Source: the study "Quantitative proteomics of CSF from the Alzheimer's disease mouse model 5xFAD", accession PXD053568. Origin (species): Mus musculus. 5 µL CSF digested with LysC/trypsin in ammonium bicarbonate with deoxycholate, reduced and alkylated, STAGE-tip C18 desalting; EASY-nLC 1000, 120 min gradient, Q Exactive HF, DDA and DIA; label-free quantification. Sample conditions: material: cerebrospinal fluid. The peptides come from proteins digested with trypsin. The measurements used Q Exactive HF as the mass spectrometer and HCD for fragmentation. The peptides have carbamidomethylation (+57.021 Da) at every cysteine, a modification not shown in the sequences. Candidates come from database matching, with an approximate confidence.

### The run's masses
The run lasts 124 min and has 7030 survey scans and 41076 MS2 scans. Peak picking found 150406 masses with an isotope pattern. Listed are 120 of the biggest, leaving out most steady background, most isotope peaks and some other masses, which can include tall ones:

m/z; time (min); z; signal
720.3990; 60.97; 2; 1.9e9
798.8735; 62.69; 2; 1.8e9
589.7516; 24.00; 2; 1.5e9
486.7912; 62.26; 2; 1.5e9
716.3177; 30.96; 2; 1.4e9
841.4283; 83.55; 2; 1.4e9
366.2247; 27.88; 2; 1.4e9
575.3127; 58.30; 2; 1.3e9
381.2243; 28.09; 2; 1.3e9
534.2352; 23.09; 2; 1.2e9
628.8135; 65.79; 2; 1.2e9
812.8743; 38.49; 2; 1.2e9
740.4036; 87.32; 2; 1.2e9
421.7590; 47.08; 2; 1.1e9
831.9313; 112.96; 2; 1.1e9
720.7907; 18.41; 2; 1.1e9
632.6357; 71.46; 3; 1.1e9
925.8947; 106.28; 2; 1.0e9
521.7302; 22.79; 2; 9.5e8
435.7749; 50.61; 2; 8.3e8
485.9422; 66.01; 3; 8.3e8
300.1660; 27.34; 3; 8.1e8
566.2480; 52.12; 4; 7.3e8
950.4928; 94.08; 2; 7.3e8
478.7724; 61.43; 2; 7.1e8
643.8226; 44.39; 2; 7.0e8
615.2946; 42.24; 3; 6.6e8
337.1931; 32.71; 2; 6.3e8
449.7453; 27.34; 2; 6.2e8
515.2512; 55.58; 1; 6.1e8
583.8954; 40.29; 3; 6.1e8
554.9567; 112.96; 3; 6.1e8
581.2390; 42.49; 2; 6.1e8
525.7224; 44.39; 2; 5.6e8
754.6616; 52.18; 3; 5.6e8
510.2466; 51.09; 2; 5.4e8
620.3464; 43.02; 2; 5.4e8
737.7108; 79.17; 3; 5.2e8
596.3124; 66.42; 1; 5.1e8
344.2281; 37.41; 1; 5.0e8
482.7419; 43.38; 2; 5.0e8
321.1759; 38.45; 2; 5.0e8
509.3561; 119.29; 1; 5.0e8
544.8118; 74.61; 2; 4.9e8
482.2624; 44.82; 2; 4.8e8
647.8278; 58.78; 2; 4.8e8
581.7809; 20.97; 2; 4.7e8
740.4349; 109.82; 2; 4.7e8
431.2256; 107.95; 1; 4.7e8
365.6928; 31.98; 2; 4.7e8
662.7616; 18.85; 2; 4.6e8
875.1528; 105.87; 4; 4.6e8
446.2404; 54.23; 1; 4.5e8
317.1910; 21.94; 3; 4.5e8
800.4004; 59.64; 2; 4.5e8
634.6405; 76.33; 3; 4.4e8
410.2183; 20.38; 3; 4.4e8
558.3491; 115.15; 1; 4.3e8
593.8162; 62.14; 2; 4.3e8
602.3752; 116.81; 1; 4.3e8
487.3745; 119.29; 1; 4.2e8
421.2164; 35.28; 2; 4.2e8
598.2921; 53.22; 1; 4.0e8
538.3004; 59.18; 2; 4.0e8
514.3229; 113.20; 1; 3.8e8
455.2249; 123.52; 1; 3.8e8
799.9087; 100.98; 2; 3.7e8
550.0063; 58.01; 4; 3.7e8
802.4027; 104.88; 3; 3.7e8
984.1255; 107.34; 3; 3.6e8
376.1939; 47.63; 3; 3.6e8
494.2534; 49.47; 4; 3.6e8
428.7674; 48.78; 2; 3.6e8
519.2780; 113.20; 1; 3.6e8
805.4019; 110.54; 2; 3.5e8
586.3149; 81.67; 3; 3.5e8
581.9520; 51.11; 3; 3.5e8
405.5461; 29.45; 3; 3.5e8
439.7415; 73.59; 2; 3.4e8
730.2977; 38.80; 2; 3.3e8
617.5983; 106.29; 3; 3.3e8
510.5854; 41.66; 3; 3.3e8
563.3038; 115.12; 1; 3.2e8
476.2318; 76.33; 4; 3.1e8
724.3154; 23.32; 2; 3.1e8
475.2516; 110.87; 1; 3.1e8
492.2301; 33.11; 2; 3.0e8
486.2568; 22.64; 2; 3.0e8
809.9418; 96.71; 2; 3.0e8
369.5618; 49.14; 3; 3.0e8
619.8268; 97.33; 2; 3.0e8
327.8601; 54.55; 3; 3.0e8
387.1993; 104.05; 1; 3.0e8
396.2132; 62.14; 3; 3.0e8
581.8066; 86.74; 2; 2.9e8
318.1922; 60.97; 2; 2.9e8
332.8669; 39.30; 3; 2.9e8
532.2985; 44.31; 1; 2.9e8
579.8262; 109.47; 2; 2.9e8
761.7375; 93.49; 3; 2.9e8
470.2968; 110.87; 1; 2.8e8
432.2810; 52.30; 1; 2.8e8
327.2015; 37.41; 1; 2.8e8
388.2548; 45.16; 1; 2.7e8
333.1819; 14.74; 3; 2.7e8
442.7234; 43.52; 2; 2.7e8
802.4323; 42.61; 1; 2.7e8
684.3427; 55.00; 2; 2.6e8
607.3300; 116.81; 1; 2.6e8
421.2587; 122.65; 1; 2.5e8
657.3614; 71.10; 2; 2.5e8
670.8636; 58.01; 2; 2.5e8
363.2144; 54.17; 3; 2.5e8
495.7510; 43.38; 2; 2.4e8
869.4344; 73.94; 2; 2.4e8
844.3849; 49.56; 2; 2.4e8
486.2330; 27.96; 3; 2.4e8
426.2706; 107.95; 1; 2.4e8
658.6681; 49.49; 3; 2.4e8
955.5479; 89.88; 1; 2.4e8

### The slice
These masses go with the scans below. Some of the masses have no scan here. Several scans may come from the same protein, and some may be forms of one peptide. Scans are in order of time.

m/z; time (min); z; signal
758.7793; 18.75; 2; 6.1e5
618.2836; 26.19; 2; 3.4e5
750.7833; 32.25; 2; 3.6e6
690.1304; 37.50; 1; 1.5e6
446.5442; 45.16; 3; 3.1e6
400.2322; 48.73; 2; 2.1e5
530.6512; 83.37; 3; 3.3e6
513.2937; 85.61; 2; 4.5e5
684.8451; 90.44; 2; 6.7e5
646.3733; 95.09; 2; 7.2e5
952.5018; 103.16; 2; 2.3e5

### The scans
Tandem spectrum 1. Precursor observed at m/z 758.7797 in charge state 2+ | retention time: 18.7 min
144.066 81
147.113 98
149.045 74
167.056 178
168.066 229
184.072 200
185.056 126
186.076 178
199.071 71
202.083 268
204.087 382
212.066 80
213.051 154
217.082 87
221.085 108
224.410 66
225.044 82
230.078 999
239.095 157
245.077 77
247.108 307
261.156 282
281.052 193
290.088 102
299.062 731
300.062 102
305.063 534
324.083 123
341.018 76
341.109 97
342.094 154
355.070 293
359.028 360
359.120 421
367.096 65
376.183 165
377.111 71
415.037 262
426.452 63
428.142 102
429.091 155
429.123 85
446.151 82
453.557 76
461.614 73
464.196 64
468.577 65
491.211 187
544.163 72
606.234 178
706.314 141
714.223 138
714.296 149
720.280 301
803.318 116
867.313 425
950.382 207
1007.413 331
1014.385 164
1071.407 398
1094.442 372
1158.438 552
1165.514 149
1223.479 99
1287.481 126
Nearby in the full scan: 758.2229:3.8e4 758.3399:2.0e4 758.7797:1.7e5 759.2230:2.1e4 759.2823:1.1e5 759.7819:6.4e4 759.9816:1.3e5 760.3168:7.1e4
Interpretation: NDESGFM(ox)NDDDNK (almost certain)
From: Pro-MCH (Pmch, P56942)
Explained peaks: {"y1": 147.113, "y2": 261.156, "y3": 376.183, "y4": 491.211, "y5": 606.234, "y6": 720.280, "y7": 867.313, "y8": 1014.385, "y9": 1071.407, "y10": 1158.438, "y11": 1287.481, "b2": 230.078, "b3": 359.120, "b4": 446.151, "y7-CH4SO": 803.318, "y8-CH4SO": 950.382, "y9-CH4SO": 1007.413, "y10-CH4SO": 1094.442, "y11-CH4SO": 1223.479, "b2-H2O": 212.066, "b2-NH3": 213.051, "b3-H2O": 341.109, "b3-NH3": 342.094, "b4-H2O": 428.142, "b4-NH3": 429.123, "a2": 202.083, "int. ES-H2O": 199.071, "int. ES": 217.082, "int. DE": 245.077, "int. M(ox)ND": 377.111}

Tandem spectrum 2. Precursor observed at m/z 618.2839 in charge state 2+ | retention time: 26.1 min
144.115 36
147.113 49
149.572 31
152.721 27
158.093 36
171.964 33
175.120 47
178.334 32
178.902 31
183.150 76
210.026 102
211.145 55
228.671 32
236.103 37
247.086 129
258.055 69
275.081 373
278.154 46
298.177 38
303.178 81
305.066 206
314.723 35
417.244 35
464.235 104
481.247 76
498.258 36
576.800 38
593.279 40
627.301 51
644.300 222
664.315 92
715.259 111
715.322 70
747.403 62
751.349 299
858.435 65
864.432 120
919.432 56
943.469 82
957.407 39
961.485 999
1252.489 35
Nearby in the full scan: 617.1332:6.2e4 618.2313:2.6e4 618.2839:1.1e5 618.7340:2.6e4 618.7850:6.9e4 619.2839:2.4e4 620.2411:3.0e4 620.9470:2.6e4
Interpretation: NCPLSAEESTK (almost certain)
From: Integrin beta-like protein 1 (Itgbl1, Q8VDV0)
Explained peaks: {"y1": 147.113, "y4": 464.235, "y5": 593.279, "y6": 664.315, "y7": 751.349, "y8": 864.432, "y9": 961.485, "y9++": 481.247, "b2": 275.081, "y9-H2O": 943.469, "b2-NH3": 258.055, "a2": 247.086, "int. PL-CO": 183.150, "int. PL": 211.145, "int. PLS": 298.177, "int. PLSAE": 498.258, "int. PLSAEE": 627.301}

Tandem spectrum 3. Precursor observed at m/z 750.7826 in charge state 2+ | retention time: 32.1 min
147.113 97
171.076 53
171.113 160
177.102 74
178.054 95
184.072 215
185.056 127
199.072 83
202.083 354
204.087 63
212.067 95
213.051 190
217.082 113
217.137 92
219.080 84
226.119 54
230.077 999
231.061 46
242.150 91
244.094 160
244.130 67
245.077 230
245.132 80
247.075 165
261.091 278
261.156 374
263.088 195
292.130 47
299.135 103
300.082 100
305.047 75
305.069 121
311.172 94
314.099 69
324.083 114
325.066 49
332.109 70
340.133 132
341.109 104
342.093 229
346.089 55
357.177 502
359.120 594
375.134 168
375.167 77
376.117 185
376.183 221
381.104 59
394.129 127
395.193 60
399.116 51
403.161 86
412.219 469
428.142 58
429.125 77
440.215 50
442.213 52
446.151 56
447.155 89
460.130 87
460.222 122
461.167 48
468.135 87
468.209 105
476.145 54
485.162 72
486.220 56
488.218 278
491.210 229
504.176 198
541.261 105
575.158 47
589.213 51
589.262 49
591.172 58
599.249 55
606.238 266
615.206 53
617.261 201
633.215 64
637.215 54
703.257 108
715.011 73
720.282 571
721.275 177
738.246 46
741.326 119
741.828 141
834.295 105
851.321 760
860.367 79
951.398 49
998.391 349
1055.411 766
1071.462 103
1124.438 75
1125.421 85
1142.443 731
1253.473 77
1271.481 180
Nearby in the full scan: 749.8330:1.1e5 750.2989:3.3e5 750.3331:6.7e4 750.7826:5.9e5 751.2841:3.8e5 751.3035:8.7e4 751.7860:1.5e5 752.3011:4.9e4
Compared with scan 1, this peptide measures about 15.99 Da lighter. Shared peaks include that scan's b3, b4, y1, y2, y3, y4, y5 and y6. Moved by the same mass: scan 1's y7 to 851.321, y8 to 998.391, y9 to 1055.411, y10 to 1142.443, y11 to 1271.481.
Interpretation: NDESGFMNDDDNK (almost certain)
From: Pro-MCH (Pmch, P56942)
Explained peaks: {"y1": 147.113, "y2": 261.156, "y3": 376.183, "y4": 491.210, "y5": 606.238, "y6": 720.282, "y7": 851.321, "y8": 998.391, "y9": 1055.411, "y10": 1142.443, "y11": 1271.481, "b2": 230.077, "b3": 359.120, "b4": 446.151, "y2-NH3": 244.130, "y5-NH3": 589.213, "y6-NH3": 703.257, "y7-NH3": 834.295, "y10-H2O": 1124.438, "y10-NH3": 1125.421, "y11-H2O": 1253.473, "b2-H2O": 212.067, "b2-NH3": 213.051, "b3-H2O": 341.109, "b3-NH3": 342.093, "b4-H2O": 428.142, "b4-NH3": 429.125, "b5-H2O": 485.162, "b6-NH3": 633.215, "a2": 202.083, "int. ES-H2O": 199.072, "int. ES": 217.082, "int. DD": 231.061, "int. DE": 245.077, "int. SGF": 292.130, "int. DES-H2O": 314.099, "int. DES": 332.109, "int. DDD": 346.089, "int. NDDD": 460.130, "int. MNDD": 476.145}

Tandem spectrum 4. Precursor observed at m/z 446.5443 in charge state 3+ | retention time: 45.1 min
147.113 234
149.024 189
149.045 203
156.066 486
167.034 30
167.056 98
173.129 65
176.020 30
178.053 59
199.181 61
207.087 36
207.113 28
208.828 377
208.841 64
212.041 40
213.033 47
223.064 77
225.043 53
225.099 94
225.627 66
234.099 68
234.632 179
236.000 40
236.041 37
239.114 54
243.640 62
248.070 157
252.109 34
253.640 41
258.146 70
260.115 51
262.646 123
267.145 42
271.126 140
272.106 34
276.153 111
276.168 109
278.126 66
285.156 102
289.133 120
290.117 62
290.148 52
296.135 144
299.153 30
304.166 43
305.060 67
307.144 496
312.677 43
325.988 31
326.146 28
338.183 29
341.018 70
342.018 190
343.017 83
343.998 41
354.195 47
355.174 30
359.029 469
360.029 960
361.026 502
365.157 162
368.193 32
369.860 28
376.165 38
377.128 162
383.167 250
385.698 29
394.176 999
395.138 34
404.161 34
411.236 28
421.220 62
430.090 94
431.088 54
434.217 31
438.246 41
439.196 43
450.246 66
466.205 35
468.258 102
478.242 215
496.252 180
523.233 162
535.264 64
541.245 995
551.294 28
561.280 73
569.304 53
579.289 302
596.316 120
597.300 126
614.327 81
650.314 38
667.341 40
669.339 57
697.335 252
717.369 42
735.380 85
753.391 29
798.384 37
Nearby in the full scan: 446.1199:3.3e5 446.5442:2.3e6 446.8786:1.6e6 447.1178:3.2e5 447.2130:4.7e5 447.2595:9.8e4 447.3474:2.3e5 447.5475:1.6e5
Interpretation: unidentified

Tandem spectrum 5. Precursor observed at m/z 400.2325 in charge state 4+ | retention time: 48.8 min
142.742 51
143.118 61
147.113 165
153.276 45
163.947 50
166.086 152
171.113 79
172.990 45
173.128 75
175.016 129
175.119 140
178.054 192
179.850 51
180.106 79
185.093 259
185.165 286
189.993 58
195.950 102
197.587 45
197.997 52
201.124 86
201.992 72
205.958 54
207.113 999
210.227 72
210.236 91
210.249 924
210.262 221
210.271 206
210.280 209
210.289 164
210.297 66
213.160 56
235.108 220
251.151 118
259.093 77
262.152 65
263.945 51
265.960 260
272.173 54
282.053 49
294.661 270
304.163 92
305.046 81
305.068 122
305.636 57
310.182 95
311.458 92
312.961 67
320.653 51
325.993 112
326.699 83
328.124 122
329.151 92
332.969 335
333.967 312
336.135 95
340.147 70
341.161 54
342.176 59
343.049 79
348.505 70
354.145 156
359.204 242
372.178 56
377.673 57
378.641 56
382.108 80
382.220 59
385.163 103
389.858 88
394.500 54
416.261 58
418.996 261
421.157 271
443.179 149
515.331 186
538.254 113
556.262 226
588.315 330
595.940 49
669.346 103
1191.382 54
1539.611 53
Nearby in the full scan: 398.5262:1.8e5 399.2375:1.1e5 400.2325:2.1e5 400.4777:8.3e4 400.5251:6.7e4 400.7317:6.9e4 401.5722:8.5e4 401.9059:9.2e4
Interpretation: not identified

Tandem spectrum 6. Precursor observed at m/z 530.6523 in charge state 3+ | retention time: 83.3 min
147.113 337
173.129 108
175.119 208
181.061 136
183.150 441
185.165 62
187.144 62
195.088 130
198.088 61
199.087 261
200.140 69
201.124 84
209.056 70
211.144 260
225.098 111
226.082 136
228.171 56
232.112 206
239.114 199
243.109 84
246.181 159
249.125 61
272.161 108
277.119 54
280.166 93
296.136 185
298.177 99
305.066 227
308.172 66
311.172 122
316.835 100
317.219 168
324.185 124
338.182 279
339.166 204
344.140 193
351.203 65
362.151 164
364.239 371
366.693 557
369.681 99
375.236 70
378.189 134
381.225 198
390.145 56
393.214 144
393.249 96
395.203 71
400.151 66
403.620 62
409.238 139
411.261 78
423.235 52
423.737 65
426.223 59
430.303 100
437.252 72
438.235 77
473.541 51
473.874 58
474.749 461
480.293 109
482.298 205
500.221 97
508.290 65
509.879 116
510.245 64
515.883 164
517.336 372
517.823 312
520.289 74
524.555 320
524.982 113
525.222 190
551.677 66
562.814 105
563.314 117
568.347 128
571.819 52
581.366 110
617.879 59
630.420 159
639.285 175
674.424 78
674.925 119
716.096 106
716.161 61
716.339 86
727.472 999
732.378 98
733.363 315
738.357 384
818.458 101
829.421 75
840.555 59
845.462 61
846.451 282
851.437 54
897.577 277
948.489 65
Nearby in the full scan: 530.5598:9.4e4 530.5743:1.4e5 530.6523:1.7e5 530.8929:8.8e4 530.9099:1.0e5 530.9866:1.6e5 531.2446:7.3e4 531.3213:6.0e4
Interpretation: QNLVTHGLPLSLAVK (almost certain)
From: Pro-MCH (Pmch, P56942)
Explained peaks: {"y1": 147.113, "y2": 246.181, "y3": 317.219, "y4": 430.303, "y5": 517.336, "y6": 630.420, "y7": 727.472, "y7++": 364.239, "y8": 840.555, "y9": 897.577, "y10++": 517.823, "y11++": 568.347, "y12++": 617.879, "y13++": 674.424, "b2": 243.109, "y2-H2O": 228.171, "b2-H2O": 225.098, "b2-NH3": 226.082, "b3-H2O": 338.182, "b3-NH3": 339.166, "b4-H2O": 437.252, "b4-NH3": 438.235, "b7-H2O": 732.378, "b7-NH3": 733.363, "b7-H2O++": 366.693, "b8-H2O": 845.462, "b8-NH3": 846.451, "b8-H2O++": 423.235, "b11-H2O++": 571.819, "int. VT-CO": 173.129, "int. LP-CO": 183.150, "int. HG": 195.088, "int. VT": 201.124, "int. LP": 211.144, "int. TH": 239.114, "int. SLA": 272.161, "int. PLS-H2O": 280.166, "int. THG": 296.136, "int. PLS": 298.177, "int. HGL": 308.172, "int. VTHG": 395.203, "int. LPLS": 411.261, "int. PLSLA": 482.298, "int. PLSLAV": 581.366, "y13++ M+1": 674.925}

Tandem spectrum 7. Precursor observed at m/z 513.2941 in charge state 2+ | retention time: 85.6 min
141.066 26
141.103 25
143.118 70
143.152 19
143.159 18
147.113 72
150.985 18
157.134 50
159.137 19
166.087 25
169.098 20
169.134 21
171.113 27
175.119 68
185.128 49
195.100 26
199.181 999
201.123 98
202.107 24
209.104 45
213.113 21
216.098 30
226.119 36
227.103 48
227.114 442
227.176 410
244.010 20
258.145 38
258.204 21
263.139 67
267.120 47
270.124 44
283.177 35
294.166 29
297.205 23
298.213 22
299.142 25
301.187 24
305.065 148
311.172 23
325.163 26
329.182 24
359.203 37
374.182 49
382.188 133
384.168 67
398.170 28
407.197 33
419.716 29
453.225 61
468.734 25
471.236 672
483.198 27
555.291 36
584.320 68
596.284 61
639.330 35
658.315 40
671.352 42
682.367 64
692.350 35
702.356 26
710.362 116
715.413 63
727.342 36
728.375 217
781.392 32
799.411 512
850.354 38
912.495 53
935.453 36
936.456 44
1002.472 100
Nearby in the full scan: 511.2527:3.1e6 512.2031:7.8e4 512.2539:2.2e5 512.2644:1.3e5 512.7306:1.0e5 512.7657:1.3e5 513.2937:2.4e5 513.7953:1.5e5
Interpretation: LLAGSLPFHA (almost certain)
From: Dyslexia-associated protein KIAA0319-like protein (Kiaa0319l, Q8K135)
Explained peaks: {"y2": 227.114, "y3": 374.182, "y4": 471.236, "y5": 584.320, "y6": 671.352, "y7": 728.375, "y8": 799.411, "y9": 912.495, "b2": 227.176, "b3": 298.213, "y2-H2O": 209.104, "y4-H2O": 453.225, "y7-H2O": 710.362, "y8-H2O": 781.392, "a2": 199.181, "int. LA-CO": 157.134, "int. LA": 185.128, "int. SL": 201.123, "int. AGS": 216.098, "int. GSL": 258.145, "int. LAGS": 329.182, "int. PFH": 382.188}

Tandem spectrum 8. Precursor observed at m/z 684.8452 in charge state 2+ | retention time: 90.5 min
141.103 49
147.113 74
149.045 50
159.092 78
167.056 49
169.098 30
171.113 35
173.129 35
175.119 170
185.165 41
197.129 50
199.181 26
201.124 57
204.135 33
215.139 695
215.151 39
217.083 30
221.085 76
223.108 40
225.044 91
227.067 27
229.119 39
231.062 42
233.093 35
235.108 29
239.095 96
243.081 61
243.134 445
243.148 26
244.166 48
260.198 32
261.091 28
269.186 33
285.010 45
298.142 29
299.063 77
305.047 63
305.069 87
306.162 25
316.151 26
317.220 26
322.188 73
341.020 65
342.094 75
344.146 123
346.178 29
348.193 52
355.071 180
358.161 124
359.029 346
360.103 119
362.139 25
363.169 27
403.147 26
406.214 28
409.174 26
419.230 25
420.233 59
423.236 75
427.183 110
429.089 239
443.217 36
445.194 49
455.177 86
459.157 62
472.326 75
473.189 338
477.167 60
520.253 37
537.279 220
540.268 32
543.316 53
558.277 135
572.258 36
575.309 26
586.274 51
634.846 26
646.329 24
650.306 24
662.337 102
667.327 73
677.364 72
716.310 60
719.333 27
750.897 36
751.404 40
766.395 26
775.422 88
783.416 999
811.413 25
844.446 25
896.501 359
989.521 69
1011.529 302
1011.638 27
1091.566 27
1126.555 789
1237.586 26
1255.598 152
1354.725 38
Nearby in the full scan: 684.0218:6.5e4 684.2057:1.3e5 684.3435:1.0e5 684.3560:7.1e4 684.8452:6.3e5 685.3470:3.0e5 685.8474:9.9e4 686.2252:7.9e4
Interpretation: LEDDIVFNTFR (almost certain)
From: Pro-MCH (Pmch, P56942)
Explained peaks: {"y1": 175.119, "y2": 322.188, "y3": 423.236, "y4": 537.279, "y6": 783.416, "y7": 896.501, "y8": 1011.529, "y9": 1126.555, "y10": 1255.598, "b2": 243.134, "b3": 358.161, "b4": 473.189, "b5": 586.274, "y3-NH3": 406.214, "y4-NH3": 520.253, "y6-NH3": 766.395, "y10-H2O": 1237.586, "b4-H2O": 455.177, "b6-H2O": 667.327, "a2": 215.139, "a4": 445.194, "a5": 558.277, "int. DI-CO": 201.124, "int. DI": 229.119, "int. DD": 231.062, "int. EDD-H2O": 342.094, "int. DDI": 344.146, "int. EDD": 360.103, "int. FNT": 363.169, "int. DDIV": 443.217}

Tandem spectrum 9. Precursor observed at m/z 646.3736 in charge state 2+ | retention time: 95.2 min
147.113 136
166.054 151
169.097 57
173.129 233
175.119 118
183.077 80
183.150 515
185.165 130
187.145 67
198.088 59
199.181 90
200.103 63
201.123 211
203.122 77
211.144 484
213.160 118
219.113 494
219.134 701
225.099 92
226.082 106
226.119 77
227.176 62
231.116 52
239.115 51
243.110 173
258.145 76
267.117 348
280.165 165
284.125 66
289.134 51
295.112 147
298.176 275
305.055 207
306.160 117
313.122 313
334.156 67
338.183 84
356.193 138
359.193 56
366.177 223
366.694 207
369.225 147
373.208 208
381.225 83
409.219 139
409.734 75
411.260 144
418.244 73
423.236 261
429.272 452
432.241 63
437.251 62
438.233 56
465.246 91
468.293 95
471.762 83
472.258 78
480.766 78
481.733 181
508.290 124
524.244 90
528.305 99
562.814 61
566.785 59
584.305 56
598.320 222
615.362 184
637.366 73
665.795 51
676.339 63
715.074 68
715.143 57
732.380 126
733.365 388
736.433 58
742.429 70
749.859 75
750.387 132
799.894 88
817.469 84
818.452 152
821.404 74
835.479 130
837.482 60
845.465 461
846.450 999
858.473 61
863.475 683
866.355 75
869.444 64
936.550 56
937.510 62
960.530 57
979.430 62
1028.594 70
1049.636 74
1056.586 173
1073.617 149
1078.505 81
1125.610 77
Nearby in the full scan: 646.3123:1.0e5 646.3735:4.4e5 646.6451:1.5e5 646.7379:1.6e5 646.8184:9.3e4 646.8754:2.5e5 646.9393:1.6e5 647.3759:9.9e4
Relative to scan 6, this peptide measures about 298.20 Da lighter. The peaks in common include that scan's b2. Moved by the same mass: that scan's y5 to 219.134 (y2 here), y7 to 429.272 (y4 here).
Interpretation: QNLVTHGLPLSL (almost certain)
From: Pro-MCH (Pmch, P56942)
Explained peaks: {"y2": 219.134, "y4": 429.272, "y7": 736.433, "y8": 837.482, "y9": 936.550, "y10": 1049.636, "b2": 243.110, "b3": 356.193, "b7": 750.387, "b8": 863.475, "b8++": 432.241, "b9": 960.530, "b9++": 480.766, "b10": 1073.617, "y2-H2O": 201.123, "y4-H2O": 411.260, "b2-H2O": 225.099, "b2-NH3": 226.082, "b3-H2O": 338.183, "b4-H2O": 437.251, "b4-NH3": 438.233, "b6-NH3": 676.339, "b7-H2O": 732.380, "b7-NH3": 733.365, "b7-H2O++": 366.694, "b8-H2O": 845.465, "b8-NH3": 846.450, "b8-H2O++": 423.236, "b9-H2O++": 471.762, "b9-NH3++": 472.258, "b10-NH3": 1056.586, "b10-H2O++": 528.305, "a8": 835.479, "precursor-H2O++": 637.366, "int. LP-CO": 183.150, "int. LV-CO": 185.165, "int. LP": 211.144, "int. LV": 213.160, "int. TH": 239.115, "int. PLS-H2O": 280.165, "int. PLS": 298.176, "int. THGL": 409.219}

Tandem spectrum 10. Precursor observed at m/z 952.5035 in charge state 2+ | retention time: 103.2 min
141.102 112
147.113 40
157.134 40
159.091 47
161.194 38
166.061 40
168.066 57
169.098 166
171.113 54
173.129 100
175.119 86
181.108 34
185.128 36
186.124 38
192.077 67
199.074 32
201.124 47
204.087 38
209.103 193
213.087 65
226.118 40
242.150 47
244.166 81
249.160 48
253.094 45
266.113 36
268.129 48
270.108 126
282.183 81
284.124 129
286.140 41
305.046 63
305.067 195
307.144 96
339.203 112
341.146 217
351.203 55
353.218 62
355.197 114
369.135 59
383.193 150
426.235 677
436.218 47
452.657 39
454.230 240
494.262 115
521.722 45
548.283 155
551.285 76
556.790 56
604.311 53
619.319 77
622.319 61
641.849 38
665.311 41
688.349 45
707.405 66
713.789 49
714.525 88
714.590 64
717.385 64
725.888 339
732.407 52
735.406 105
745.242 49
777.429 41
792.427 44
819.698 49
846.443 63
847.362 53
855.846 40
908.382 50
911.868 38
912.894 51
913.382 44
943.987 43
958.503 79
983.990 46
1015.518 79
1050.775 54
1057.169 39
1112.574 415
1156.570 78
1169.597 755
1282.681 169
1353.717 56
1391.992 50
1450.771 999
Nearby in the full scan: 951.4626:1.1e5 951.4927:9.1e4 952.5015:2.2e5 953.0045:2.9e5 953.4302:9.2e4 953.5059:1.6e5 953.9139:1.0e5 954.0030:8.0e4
Interpretation: APDGLPALGPGPELAPFER (almost certain)
From: Glycoprotein endo-alpha-1,2-mannosidase-like protein (Maneal, Q6P1J0)
Explained peaks: {"y1": 175.119, "y4": 548.283, "y5": 619.319, "y6": 732.407, "y8": 958.503, "y9": 1015.518, "y10": 1112.574, "y10++": 556.790, "y11": 1169.597, "y12": 1282.681, "y12++": 641.849, "y13": 1353.717, "y14": 1450.771, "y14++": 725.888, "b2": 169.098, "b3": 284.124, "b4": 341.146, "b5": 454.230, "b6": 551.285, "b7": 622.319, "b8": 735.406, "b9": 792.427, "b3-H2O": 266.113, "b5-H2O": 436.218, "b7-H2O": 604.311, "a2": 141.102, "a5": 426.235, "a8": 707.405, "precursor-NH3++": 943.987, "int. AL-CO": 157.134, "int. GL": 171.113, "int. AL": 185.128, "int. PD": 213.087, "int. ALG": 242.150, "int. PDG": 270.108, "int. LPA": 282.183, "int. DGL": 286.140, "int. GLPA": 339.203, "int. PDGL": 383.193, "int. PGPEL": 494.262}

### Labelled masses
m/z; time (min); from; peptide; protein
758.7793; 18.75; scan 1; NDESGFM(ox)NDDDNK; Pmch
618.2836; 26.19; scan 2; NCPLSAEESTK; Itgbl1
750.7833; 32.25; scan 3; NDESGFMNDDDNK; Pmch
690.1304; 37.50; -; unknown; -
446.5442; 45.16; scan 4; unknown; -
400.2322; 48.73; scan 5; unknown; -
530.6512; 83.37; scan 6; QNLVTHGLPLSLAVK; Pmch
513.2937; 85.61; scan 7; LLAGSLPFHA; Kiaa0319l
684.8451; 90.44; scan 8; LEDDIVFNTFR; Pmch
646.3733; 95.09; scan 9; QNLVTHGLPLSL; Pmch
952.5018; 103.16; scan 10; APDGLPALGPGPELAPFER; Maneal

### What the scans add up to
- Scans 1, 3, 6, 8 and 9: 4 peptides of Pro-MCH (Pmch, P56942). These scans cover residues 33-43, 68-80 and 89-103 of its 165 residues.